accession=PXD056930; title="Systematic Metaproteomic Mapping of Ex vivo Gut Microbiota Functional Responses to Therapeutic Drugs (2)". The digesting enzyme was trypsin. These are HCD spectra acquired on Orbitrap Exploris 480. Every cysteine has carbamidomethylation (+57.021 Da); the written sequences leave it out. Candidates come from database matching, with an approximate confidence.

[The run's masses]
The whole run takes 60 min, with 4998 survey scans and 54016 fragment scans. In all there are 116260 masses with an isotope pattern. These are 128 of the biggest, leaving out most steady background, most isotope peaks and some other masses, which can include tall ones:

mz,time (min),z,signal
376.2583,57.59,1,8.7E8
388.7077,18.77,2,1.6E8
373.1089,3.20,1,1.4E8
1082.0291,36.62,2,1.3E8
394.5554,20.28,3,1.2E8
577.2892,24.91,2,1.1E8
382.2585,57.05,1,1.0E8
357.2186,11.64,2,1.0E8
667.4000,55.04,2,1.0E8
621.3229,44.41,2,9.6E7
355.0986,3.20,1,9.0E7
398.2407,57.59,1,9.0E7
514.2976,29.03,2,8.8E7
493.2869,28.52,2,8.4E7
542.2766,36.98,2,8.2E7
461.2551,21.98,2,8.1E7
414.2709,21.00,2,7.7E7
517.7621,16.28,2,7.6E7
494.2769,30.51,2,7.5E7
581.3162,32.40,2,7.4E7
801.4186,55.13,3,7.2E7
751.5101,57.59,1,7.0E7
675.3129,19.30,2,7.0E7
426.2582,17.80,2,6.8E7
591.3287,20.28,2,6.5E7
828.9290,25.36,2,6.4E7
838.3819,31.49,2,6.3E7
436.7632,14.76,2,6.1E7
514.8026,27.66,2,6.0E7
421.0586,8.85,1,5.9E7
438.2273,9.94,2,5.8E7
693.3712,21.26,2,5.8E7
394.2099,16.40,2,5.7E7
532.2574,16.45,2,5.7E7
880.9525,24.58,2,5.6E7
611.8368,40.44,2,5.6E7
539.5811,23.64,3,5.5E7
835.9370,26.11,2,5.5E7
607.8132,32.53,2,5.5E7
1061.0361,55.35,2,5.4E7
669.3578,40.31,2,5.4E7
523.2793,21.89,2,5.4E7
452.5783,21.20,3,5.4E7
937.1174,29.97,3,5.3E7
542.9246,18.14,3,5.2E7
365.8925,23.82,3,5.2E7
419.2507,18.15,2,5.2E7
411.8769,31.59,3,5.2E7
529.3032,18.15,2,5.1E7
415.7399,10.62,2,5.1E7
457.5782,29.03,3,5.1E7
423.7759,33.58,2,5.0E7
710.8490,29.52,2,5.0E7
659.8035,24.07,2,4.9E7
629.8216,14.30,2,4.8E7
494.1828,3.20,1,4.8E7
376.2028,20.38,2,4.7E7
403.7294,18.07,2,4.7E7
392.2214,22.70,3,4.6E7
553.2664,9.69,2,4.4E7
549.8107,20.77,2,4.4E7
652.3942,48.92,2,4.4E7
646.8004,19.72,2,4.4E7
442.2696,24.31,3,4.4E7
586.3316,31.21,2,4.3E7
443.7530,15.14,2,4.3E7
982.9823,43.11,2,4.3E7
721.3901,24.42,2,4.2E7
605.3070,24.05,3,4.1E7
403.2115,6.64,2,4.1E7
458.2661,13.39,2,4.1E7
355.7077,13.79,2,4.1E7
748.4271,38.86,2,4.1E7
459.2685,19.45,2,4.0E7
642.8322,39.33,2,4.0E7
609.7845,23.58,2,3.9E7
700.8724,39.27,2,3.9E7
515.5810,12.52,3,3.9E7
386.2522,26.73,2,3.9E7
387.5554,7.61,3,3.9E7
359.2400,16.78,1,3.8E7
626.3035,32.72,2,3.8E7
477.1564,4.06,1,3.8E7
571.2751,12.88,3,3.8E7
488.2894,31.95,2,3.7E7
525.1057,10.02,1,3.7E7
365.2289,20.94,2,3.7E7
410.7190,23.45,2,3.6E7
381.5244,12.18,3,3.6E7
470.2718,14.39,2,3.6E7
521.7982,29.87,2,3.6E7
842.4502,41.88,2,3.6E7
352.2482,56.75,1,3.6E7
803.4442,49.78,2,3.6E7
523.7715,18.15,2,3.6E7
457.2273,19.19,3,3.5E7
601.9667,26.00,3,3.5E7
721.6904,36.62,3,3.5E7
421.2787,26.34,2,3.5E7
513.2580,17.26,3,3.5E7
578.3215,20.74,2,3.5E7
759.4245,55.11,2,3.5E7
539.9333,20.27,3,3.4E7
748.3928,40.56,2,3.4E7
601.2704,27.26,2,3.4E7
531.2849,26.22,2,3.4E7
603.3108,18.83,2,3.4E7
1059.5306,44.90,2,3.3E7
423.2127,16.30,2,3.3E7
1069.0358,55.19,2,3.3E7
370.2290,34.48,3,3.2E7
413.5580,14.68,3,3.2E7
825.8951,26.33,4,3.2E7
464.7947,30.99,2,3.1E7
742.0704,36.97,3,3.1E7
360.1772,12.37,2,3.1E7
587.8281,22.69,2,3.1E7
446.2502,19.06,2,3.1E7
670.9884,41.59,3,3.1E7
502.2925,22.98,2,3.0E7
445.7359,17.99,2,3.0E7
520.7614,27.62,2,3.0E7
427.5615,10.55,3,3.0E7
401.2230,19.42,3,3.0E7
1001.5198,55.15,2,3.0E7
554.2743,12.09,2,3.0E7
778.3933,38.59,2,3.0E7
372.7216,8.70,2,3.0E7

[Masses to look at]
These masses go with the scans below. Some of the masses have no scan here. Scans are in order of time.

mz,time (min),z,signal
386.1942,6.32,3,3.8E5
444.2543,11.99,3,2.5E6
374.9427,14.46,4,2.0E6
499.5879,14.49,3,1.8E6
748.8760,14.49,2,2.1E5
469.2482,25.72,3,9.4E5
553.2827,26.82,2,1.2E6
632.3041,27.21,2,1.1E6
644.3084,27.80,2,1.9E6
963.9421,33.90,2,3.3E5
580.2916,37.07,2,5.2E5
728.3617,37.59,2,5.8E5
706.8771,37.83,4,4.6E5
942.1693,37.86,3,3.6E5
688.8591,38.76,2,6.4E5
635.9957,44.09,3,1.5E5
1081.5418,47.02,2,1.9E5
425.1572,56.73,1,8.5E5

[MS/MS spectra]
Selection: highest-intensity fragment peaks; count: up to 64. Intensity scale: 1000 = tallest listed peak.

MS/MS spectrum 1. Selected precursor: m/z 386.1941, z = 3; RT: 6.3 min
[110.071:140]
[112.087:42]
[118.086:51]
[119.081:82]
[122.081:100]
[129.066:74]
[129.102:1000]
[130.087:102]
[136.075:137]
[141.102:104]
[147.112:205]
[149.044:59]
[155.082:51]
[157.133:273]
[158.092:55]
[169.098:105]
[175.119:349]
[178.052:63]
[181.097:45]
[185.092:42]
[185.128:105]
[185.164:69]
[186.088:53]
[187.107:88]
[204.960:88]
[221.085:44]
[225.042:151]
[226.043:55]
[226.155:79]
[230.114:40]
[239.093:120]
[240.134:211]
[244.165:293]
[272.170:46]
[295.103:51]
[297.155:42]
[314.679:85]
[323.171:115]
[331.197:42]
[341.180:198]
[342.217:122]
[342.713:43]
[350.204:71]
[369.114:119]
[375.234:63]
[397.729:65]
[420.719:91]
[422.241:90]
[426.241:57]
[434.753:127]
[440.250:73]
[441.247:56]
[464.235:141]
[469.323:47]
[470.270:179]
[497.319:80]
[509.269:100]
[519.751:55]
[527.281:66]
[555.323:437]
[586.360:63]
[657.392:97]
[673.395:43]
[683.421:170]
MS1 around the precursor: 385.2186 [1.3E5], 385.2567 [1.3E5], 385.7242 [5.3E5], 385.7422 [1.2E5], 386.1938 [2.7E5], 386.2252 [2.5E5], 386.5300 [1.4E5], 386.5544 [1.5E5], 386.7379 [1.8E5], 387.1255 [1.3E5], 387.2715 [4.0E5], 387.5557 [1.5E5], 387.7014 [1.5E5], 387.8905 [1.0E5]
Rank 1: TQSPDEARPR [0.90]
Fragment annotation: 112.087 is immonium R-NH3, 158.092 is y1-NH3+, 175.119 is y1+, 230.114 is b2+, 272.170 is y2+, 314.679 is y5++, 420.719 is y7++, 464.235 is y8++, 519.751 is y9-NH3++

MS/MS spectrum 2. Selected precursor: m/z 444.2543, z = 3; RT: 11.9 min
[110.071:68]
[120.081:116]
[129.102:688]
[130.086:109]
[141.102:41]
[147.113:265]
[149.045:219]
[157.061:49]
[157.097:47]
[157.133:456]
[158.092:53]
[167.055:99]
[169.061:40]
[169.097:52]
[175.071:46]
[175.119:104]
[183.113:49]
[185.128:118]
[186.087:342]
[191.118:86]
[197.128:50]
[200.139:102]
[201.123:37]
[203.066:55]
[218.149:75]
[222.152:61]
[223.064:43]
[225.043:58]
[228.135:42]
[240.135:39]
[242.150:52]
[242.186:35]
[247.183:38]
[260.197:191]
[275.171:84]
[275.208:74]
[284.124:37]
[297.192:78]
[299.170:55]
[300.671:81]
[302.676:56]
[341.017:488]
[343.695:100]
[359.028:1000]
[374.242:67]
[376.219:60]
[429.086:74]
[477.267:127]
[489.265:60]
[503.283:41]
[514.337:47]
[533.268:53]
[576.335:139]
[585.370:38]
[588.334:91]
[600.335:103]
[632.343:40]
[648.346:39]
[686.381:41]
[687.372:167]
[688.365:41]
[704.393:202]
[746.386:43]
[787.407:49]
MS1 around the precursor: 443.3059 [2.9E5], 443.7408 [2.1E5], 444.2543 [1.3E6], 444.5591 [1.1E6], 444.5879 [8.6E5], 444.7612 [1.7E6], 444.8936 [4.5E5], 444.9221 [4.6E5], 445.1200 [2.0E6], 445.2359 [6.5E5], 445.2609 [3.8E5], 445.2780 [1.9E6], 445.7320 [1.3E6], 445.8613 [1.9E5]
Rank 1: AFKDAVNAAPAKK [0.90]
Fragment annotation: 120.081 is immonium F, 129.102 is y1-H2O+, 130.086 is y1-NH3+, 147.113 is y1+, 191.118 is a2+, 222.152 is y4++, 275.208 is y2+, 514.337 is y5+, 533.268 is b5+, 585.370 is y6+, 632.343 is b6+, 746.386 is b7+

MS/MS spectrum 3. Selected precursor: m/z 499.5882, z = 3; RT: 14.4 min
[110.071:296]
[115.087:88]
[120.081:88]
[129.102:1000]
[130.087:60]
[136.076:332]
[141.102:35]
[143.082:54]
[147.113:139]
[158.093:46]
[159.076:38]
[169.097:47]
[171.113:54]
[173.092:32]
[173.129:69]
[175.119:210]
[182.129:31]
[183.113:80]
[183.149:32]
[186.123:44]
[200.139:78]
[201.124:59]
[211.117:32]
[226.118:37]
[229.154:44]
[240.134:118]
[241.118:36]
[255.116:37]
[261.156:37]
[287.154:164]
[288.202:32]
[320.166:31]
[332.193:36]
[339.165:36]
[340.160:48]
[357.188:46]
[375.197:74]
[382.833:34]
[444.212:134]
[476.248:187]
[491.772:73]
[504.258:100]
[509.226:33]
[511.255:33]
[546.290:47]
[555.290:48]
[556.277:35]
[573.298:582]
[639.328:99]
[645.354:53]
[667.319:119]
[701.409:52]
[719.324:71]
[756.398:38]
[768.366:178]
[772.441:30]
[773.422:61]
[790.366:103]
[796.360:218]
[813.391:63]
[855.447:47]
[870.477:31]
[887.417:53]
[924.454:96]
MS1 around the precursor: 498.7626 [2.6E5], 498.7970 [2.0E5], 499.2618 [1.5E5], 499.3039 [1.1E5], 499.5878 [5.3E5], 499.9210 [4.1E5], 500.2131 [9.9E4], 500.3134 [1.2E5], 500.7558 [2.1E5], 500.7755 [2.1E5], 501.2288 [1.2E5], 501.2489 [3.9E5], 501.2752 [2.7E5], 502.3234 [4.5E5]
Rank 1: AREFYEKPTAER [0.99]
Fragment annotation: 120.081 is immonium F, 136.076 is immonium Y, 158.093 is y1-NH3+, 175.119 is y1+, 211.117 is b2-NH3+, 287.154 is y5++, 340.160 is b3-NH3+, 357.188 is b3+, 375.197 is y3+, 476.248 is y4+, 504.258 is b4+, 511.255 is b8++, 555.290 is y5-H2O+, 556.277 is y5-NH3+, 573.298 is y5+, 639.328 is a5+, 667.319 is b5+, 768.366 is a6+, 796.360 is b6+, 924.454 is b7+

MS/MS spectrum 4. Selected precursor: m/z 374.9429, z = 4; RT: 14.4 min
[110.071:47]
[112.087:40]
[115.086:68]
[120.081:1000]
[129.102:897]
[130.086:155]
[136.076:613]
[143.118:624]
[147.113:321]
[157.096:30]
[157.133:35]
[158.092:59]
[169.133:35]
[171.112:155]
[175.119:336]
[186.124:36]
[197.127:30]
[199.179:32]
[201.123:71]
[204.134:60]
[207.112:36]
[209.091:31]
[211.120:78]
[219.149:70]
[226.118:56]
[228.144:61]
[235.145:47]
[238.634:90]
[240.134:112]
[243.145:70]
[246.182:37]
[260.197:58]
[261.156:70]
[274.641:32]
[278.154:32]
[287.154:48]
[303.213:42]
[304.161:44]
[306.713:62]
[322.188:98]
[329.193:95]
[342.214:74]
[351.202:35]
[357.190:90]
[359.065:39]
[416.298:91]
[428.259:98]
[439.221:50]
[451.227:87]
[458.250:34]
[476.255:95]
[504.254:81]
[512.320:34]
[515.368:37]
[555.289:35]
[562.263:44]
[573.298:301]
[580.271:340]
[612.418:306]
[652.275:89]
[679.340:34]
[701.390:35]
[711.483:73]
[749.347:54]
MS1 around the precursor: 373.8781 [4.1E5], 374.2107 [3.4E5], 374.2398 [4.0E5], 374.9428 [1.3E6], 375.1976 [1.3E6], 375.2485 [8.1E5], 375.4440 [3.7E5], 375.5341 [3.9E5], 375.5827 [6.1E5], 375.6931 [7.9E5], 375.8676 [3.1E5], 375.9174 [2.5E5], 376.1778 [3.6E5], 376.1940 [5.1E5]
The same neutral mass as scan 3, at another charge and at about the same time. The peaks in common include that scan's b3+, b4+, y1+, y4+, y5+ and y5++.
Rank 1: AREFYEKPTAER [0.99]
Fragment annotation: 112.087 is immonium R-NH3, 120.081 is immonium F, 136.076 is immonium Y, 158.092 is y1-NH3+, 175.119 is y1+, 211.120 is b2-NH3+, 228.144 is b2+, 287.154 is y5++, 304.161 is y2+, 329.193 is a3+, 351.202 is y6++, 357.190 is b3+, 476.255 is y4+, 504.254 is b4+, 555.289 is y5-H2O+, 573.298 is y5+, 701.390 is y6+
Likely also present: AVNKVPVLKR, 3+, precursor 375.25. Ions: 171.112 is b2+, 303.213 is y2+, 416.298 is y3+, 512.320 is b5+, 515.368 is y4+, 612.418 is y5+, 711.483 is y6+

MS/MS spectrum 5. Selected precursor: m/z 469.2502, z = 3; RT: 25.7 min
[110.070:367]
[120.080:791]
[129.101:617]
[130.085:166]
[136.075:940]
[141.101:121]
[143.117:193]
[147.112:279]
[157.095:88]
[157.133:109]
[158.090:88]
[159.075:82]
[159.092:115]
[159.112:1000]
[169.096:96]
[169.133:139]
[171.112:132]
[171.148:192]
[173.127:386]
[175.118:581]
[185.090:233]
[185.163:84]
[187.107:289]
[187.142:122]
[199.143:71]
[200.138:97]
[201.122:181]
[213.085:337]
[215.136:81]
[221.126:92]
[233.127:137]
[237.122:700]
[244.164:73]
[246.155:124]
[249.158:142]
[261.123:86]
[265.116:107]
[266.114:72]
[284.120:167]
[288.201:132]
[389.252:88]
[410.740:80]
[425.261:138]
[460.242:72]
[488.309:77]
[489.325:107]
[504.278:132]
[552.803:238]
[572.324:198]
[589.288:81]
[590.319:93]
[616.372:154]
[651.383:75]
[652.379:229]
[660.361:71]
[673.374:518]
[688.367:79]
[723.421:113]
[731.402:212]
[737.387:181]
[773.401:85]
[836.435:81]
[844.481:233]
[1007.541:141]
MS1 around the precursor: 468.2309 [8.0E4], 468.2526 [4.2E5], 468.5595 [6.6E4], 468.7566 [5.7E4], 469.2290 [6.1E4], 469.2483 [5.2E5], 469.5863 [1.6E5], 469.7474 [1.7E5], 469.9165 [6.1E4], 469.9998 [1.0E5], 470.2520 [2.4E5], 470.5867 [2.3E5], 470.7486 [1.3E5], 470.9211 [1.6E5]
Rank 1: SVDPYLDKEALR [0.50]; alternatively SVDPYLDKEAIR [0.50]
Fragment annotation (first sequence): 136.075 is immonium Y, 158.090 is y1-NH3+, 159.112 is a2+, 169.096 is b2-H2O+, 175.118 is y1+, 187.107 is b2+, 284.120 is b3-H2O+, 288.201 is y2+, 504.278 is y8++, 552.803 is y9++, 616.372 is y5+, 731.402 is y6+, 844.481 is y7+, 1007.541 is y8+

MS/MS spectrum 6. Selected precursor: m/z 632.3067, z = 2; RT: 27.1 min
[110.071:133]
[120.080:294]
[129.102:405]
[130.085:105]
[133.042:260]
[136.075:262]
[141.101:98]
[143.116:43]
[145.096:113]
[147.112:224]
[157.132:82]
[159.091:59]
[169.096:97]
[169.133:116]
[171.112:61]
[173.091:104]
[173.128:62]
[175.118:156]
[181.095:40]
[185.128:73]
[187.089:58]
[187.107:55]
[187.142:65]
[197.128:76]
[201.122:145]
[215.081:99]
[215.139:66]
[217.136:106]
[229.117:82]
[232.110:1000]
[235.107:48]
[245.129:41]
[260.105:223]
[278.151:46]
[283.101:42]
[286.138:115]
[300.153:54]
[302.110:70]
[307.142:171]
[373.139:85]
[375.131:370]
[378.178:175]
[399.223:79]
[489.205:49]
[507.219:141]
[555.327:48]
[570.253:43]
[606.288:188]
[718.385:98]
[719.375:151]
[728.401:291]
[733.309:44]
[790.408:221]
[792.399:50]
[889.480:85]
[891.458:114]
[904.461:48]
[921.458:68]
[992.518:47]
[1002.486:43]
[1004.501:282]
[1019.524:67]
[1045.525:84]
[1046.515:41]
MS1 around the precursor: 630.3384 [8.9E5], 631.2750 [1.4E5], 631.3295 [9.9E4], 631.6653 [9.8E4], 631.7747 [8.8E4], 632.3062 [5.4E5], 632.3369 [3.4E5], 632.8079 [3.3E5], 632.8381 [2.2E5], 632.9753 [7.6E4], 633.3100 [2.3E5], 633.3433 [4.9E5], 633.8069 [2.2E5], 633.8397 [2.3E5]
Rank 1: CVDVAIVEACK [0.99]
Fragment annotation: 129.102 is y1-H2O+, 130.085 is y1-NH3+, 133.042 is a1+, 143.116 is int. VA-CO, 147.112 is y1+, 157.132 is int. AI-CO, 171.112 is int. VA, 185.128 is int. AI, 201.122 is int. VE-CO, 229.117 is int. VE, 232.110 is a2+, 260.105 is b2+, 286.138 is int. DVA, 300.153 is int. VEA, 307.142 is y2+, 375.131 is b3+, 378.178 is y3+, 399.223 is int. DVAI, 489.205 is y4-H2O+, 507.219 is y4+, 606.288 is y5+, 719.375 is y6+, 790.408 is y7+, 889.480 is y8+, 1004.501 is y9+

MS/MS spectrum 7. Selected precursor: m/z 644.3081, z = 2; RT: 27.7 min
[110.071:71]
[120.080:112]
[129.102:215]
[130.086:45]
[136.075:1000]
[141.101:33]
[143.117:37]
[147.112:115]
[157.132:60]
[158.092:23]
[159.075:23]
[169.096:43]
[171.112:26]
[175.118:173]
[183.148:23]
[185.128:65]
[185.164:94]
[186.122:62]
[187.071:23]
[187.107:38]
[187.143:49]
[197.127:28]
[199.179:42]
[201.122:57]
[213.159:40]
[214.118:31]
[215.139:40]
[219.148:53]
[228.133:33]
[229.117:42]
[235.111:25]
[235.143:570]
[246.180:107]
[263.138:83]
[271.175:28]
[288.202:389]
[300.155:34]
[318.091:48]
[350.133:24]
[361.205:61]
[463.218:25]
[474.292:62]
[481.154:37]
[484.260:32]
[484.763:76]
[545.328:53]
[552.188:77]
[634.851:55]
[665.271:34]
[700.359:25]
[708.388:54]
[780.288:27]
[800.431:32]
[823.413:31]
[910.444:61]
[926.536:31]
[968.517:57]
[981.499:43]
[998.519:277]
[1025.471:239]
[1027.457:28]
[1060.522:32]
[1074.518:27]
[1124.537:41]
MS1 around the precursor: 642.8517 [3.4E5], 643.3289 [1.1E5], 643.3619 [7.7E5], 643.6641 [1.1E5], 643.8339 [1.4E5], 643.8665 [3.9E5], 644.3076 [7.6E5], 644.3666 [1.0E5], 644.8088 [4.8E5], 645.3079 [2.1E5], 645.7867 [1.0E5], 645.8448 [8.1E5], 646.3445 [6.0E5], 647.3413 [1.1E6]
Rank 1: YVDSDYALDVK [0.99]
Fragment annotation: 129.102 is y1-H2O+, 130.086 is y1-NH3+, 136.075 is immonium Y, 147.112 is y1+, 157.132 is int. AL-CO, 185.128 is int. AL, 201.122 is int. LD-CO, 229.117 is int. LD, 235.143 is a2+, 246.180 is y2+, 263.138 is b2+, 300.155 is int. ALD, 318.091 is int. DSD, 350.133 is int. DYA, 361.205 is y3+, 463.218 is int. DYAL, 474.292 is y4+, 481.154 is int. DSDY, 545.328 is y5+, 708.388 is y6+, 823.413 is y7+, 910.444 is y8+, 1025.471 is y9+, 1124.537 is y10+

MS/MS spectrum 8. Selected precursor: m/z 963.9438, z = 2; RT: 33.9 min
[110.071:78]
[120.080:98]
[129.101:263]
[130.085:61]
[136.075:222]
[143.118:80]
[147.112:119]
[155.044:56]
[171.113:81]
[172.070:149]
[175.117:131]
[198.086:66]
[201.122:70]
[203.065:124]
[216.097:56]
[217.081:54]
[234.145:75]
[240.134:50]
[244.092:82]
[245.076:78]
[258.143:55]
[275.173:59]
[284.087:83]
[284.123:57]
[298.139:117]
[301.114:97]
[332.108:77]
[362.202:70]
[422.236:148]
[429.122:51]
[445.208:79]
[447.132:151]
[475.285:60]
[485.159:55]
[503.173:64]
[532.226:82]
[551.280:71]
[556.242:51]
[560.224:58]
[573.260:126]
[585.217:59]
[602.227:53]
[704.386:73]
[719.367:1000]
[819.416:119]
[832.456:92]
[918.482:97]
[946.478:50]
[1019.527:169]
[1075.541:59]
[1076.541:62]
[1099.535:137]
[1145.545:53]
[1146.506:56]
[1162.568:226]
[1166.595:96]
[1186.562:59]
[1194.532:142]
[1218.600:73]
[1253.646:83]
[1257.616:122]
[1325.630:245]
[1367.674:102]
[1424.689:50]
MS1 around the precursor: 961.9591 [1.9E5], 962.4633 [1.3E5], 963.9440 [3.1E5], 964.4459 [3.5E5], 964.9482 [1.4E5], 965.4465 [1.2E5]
Rank 1: GNESDVYSNEIPAEFQK [0.99]
Fragment annotation: 120.080 is immonium F, 129.101 is y1-H2O+, 130.085 is y1-NH3+, 136.075 is immonium Y, 147.112 is y1+, 155.044 is b2-NH3+, 172.070 is b2+, 203.065 is int. SD, 216.097 is int. NE-CO, 217.081 is int. ES, 244.092 is int. NE, 258.143 is y2-NH3+, 275.173 is y2+, 284.087 is b3-NH3+, 298.139 is int. PAE, 301.114 is b3+, 332.108 is int. ESD, 422.236 is y3+, 445.208 is int. PAEF, 485.159 is b5-H2O+, 503.173 is b5+, 551.280 is y4+, 573.260 is int. PAEFQ, 585.217 is b6-NH3+, 719.367 is y6+, 832.456 is y7+, 1075.541 is y9+, 1076.541 is y9+ 13C, 1145.545 is y10-NH3+, 1162.568 is y10+, 1325.630 is y11+, 1424.689 is y12+

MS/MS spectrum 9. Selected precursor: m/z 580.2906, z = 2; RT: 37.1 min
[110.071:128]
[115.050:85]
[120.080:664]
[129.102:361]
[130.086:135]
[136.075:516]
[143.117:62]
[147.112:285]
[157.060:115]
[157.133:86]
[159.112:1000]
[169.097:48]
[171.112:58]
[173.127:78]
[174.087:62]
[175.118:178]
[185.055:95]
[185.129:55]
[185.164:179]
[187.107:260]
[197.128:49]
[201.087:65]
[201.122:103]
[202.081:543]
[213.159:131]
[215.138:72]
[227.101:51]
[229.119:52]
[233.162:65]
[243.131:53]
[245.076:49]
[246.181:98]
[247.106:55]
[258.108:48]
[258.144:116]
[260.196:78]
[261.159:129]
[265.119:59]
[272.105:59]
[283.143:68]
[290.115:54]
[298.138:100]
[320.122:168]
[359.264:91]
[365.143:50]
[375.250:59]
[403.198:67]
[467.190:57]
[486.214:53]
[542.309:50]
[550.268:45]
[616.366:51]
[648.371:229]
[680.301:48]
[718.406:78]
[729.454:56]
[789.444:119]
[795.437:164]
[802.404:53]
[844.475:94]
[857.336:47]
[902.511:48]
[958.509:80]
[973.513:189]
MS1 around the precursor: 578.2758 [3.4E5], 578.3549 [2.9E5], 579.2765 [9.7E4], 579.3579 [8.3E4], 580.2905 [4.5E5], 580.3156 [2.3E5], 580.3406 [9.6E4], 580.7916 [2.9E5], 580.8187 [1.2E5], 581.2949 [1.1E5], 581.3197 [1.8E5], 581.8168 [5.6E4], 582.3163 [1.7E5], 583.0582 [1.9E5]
Rank 1: SNYFGTMLVK [0.90]
Fragment annotation: 120.080 is immonium F, 129.102 is y1-H2O+, 130.086 is y1-NH3+, 136.075 is immonium Y, 147.112 is y1+, 174.087 is a2+, 185.055 is b2-NH3+, 202.081 is b2+, 246.181 is y2+, 272.105 is int. GTM-H2O, 290.115 is int. GTM, 359.264 is y3+, 365.143 is b3+, 403.198 is int. GTML, 648.371 is y6+, 795.437 is y7+, 958.509 is y8+

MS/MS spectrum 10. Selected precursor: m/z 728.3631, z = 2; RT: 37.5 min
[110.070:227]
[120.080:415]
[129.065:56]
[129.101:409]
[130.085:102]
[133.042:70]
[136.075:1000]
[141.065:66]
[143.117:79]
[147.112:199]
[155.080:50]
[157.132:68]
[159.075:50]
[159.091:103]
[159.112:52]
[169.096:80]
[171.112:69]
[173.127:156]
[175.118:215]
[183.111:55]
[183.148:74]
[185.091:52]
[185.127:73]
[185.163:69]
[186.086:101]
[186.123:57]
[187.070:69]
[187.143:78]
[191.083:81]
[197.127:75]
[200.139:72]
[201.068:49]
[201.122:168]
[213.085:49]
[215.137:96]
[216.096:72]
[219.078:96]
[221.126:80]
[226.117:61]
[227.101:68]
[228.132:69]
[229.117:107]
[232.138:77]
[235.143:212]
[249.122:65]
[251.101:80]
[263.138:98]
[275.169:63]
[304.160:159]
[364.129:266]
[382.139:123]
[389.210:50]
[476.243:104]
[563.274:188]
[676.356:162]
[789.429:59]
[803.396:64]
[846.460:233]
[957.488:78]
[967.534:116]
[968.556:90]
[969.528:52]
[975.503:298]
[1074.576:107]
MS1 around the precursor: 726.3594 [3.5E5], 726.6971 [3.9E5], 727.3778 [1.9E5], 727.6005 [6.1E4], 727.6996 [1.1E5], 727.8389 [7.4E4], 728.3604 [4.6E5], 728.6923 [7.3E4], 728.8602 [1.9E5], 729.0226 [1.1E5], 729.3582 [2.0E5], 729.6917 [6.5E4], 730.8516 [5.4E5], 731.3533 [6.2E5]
Rank 1: MSYVEGLLSSNQK [0.99]
Fragment annotation: 129.101 is y1-H2O+, 130.085 is y1-NH3+, 136.075 is immonium Y, 143.117 is int. GL-CO, 147.112 is y1+, 159.075 is int. EG-CO, 171.112 is int. GL, 173.127 is int. LS-CO, 183.111 is int. LS-H2O, 187.070 is int. EG, 191.083 is a2+, 201.068 is b2-H2O+, 201.122 is int. LS, 219.078 is b2+, 229.117 is int. VE, 235.143 is int. YV-CO, 251.101 is int. SY, 263.138 is int. YV, 275.169 is y2+, 364.129 is b3-H2O+, 382.139 is b3+, 389.210 is y3+, 476.243 is y4+, 563.274 is y5+, 676.356 is y6+, 846.460 is y8+, 957.488 is y9-H2O+, 975.503 is y9+, 1074.576 is y10+

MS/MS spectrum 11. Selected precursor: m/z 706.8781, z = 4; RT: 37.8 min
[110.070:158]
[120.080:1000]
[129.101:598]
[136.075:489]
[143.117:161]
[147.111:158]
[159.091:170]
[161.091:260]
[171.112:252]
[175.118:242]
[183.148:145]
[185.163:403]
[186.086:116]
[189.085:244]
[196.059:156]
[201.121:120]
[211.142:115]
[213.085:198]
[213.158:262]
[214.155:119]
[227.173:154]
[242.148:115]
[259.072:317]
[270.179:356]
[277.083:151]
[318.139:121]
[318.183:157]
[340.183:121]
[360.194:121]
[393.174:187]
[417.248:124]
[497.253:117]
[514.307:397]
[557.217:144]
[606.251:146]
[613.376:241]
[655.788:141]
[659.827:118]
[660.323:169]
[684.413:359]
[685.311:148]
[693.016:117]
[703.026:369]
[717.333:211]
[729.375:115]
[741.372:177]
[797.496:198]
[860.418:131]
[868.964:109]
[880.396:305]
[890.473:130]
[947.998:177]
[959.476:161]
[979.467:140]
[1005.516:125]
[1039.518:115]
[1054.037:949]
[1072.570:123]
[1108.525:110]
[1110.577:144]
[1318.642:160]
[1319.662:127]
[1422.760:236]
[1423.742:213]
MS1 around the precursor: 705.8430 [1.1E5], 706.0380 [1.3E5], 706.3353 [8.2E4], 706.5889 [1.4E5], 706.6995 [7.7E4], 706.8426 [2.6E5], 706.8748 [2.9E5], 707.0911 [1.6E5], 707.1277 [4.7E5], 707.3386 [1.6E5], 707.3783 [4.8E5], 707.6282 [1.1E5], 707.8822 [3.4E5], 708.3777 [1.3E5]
Rank 1: TSFGIVIPDSAGEKPDQGEVIAVGPGKR [0.90]
Fragment annotation: 120.080 is immonium F, 161.091 is a2+, 175.118 is y1+, 189.085 is b2+, 270.179 is int. GIV, 393.174 is b4+, 417.248 is int. FGIV, 514.307 is y5+, 557.217 is int. PDSAGE, 613.376 is y6+, 684.413 is y7+, 703.026 is y21+++, 797.496 is y8+, 868.964 is y17++, 947.998 is y19++, 1005.516 is y20++, 1054.037 is y21++, 1110.577 is y22++, 1422.760 is y14+

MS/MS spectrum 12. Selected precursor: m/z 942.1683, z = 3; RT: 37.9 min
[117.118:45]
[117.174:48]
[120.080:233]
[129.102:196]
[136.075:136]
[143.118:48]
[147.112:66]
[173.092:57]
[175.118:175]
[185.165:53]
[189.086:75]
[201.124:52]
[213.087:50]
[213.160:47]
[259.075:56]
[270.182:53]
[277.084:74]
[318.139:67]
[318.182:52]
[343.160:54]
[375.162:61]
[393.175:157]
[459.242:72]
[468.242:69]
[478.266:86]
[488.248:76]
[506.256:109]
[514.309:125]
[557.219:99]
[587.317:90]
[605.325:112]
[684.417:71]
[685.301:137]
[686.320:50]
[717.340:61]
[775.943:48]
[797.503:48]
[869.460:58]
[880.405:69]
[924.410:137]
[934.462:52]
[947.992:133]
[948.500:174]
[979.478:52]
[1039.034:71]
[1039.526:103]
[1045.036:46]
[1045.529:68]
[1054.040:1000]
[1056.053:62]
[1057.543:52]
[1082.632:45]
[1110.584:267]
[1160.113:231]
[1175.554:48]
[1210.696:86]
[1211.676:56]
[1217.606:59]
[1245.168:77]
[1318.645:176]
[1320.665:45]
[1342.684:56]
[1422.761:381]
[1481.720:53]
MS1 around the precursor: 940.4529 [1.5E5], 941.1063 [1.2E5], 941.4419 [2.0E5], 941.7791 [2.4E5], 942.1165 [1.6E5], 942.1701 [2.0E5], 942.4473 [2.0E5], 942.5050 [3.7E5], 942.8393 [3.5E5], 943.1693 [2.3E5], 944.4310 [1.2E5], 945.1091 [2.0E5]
The same neutral mass as scan 11, in a different charge state and at about the same time. Shared peaks include that scan's y1+, y5+, y7+, y8+, y14+, y19++, y21++ and y22++.
Rank 1: TSFGIVIPDSAGEKPDQGEVIAVGPGKR [0.99]
Fragment annotation: 120.080 is immonium F, 175.118 is y1+, 185.165 is int. IV-CO, 189.086 is b2+, 213.087 is int. PD, 213.160 is int. IV, 270.182 is int. GIV, 318.139 is b3-H2O+, 318.182 is int. FGI, 375.162 is b4-H2O+, 393.175 is b4+, 478.266 is a5+, 488.248 is b5-H2O+, 506.256 is b5+, 514.309 is y5+, 557.219 is int. PDSAGE, 587.317 is b6-H2O+, 605.325 is b6+, 684.417 is y7+, 775.943 is y15++, 797.503 is y8+, 947.992 is y19++, 948.500 is y19++ 13C, 1045.036 is y21-H2O++, 1045.529 is y21-NH3++, 1054.040 is y21++, 1082.632 is y11+, 1110.584 is y22++, 1160.113 is y23++, 1210.696 is y12+, 1245.168 is y25++, 1422.761 is y14+

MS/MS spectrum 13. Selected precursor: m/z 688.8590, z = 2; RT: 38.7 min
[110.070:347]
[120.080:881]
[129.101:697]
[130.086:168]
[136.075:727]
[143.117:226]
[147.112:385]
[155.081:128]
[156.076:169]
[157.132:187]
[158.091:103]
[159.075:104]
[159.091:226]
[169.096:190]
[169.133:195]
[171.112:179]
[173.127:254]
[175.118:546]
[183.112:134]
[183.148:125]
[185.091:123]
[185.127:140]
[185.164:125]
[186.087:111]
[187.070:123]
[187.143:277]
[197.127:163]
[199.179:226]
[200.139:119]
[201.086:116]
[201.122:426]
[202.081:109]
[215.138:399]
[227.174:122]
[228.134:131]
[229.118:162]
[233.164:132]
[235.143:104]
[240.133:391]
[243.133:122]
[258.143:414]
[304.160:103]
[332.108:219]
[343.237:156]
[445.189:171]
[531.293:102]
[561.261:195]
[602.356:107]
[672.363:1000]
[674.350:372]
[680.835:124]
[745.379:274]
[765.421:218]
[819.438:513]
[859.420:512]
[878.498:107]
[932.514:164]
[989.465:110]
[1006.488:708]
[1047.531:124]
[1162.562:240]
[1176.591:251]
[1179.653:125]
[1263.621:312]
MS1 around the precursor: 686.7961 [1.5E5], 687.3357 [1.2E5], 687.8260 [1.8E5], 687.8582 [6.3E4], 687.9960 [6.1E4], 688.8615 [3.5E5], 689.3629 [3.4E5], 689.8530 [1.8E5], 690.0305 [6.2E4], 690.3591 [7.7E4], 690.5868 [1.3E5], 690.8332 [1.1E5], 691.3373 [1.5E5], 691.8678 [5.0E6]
Rank 1: LTDDLFPAESIR [0.99]
Fragment annotation: 120.080 is immonium F, 158.091 is y1-NH3+, 175.118 is y1+, 187.143 is a2+, 197.127 is b2-H2O+, 215.138 is b2+, 332.108 is int. TDD, 445.189 is b4+, 672.363 is y6+, 819.438 is y7+, 932.514 is y8+, 1047.531 is y9+, 1162.562 is y10+, 1263.621 is y11+

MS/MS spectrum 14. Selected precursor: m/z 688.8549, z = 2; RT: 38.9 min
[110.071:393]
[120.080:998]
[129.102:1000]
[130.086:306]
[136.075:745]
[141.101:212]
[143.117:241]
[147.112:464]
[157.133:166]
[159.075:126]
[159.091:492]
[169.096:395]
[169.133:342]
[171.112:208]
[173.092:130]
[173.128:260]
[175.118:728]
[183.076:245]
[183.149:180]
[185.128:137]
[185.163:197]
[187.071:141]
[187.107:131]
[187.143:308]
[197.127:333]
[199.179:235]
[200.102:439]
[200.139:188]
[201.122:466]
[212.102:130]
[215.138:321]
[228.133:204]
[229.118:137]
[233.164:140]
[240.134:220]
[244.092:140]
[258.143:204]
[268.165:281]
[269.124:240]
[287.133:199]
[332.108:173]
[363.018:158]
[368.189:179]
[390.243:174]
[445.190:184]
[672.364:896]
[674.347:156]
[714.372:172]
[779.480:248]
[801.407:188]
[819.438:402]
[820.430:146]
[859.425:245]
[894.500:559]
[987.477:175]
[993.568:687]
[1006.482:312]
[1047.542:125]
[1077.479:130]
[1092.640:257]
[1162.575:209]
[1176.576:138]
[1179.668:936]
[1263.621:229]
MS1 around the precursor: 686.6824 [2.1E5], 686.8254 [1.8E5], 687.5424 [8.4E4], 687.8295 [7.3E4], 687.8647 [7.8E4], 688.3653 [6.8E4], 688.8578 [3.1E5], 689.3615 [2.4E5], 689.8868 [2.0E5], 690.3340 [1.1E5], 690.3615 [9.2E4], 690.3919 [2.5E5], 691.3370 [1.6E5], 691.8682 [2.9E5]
Same precursor as scan 13 and at about the same time. Shared peaks include scan 13's b2+, b4+, y1+, y6+, y7+, y9+, y10+ and y11+.
Rank 1: LTDDLFPAESIR [0.99]
Fragment annotation: 120.080 is immonium F, 175.118 is y1+, 187.143 is a2+, 197.127 is b2-H2O+, 215.138 is b2+, 332.108 is int. TDD, 445.190 is b4+, 672.364 is y6+, 819.438 is y7+, 1047.542 is y9+, 1162.575 is y10+, 1263.621 is y11+

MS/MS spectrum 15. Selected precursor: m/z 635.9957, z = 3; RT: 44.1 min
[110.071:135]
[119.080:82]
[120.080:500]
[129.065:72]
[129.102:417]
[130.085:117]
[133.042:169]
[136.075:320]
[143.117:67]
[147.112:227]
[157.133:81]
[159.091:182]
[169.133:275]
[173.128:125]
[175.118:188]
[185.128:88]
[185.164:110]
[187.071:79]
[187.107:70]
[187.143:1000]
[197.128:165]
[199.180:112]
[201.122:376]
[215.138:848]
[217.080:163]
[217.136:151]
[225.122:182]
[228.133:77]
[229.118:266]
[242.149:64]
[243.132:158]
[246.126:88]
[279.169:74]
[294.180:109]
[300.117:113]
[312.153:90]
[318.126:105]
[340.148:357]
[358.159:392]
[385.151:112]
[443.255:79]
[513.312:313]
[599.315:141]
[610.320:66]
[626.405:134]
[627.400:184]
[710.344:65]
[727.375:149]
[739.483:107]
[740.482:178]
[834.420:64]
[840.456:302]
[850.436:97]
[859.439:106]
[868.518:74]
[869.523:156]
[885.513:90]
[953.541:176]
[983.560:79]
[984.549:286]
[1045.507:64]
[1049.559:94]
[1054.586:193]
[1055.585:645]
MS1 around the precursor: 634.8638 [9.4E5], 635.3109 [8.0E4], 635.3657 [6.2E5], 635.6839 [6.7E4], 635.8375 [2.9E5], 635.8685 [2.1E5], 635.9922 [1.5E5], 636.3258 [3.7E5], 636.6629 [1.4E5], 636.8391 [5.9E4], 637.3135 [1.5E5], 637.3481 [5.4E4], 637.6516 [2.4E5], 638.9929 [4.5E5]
Rank 1: EICLVGNAGDEIAAFAKK [0.60]; alternatively QLSANQQSWLRHYFK [0.15]; alternatively none of these [0.25]
Fragment annotation (first sequence): 120.080 is immonium F, 129.102 is y1-H2O+, 130.085 is y1-NH3+, 133.042 is immonium C(cam), 147.112 is y1+, 215.138 is a2+, 225.122 is b2-H2O+, 243.132 is b2+, 385.151 is b3-H2O+, 1049.559 is y10+

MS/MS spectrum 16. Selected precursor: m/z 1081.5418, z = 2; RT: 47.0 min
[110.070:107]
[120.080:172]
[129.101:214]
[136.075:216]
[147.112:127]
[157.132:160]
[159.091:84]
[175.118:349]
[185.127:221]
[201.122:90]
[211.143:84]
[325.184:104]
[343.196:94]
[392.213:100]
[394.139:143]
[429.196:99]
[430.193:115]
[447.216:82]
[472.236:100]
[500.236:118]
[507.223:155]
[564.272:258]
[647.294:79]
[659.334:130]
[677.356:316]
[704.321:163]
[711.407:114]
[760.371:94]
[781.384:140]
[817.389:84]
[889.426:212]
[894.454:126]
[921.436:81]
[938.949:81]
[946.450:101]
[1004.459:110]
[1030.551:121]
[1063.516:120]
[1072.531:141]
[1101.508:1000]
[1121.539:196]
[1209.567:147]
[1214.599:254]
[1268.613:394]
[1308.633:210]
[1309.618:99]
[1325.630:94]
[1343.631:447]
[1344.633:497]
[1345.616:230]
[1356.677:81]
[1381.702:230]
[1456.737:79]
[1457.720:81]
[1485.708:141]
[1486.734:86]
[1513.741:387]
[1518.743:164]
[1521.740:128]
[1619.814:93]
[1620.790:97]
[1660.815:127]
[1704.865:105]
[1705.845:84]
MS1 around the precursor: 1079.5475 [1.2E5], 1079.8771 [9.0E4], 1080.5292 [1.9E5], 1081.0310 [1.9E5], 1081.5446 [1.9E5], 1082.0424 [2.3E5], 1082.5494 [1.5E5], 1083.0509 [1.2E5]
Rank 1: VSDQLTHLFTVEDIPYER [0.99]
Fragment annotation: 110.070 is immonium H, 120.080 is immonium F, 136.075 is immonium Y, 175.118 is y1+, 325.184 is int. QLT-H2O, 343.196 is int. QLT, 430.193 is b4+, 564.272 is y4+, 659.334 is y5-H2O+, 677.356 is y5+, 781.384 is b7+, 894.454 is b8+, 921.436 is y7+, 1072.531 is precursor-H2O++, 1121.539 is y9+, 1268.613 is y10+, 1381.702 is y11+, 1457.720 is a13+, 1485.708 is b13+, 1518.743 is y12+, 1619.814 is y13+

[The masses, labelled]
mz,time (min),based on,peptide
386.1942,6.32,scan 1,TQSPDEARPR
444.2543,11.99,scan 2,AFKDAVNAAPAKK
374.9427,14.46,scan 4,AREFYEKPTAER
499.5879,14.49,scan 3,AREFYEKPTAER
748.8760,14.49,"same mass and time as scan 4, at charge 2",AREFYEKPTAER
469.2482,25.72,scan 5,SVDPYLDKEALR (I or L uncertain)
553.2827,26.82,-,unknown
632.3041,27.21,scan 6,CVDVAIVEACK
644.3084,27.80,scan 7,YVDSDYALDVK
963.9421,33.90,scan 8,GNESDVYSNEIPAEFQK
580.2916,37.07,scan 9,SNYFGTMLVK
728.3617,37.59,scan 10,MSYVEGLLSSNQK
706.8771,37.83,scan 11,TSFGIVIPDSAGEKPDQGEVIAVGPGKR
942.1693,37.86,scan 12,TSFGIVIPDSAGEKPDQGEVIAVGPGKR
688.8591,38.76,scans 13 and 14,LTDDLFPAESIR
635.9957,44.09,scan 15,EICLVGNAGDEIAAFAKK (uncertain)
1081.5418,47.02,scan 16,VSDQLTHLFTVEDIPYER
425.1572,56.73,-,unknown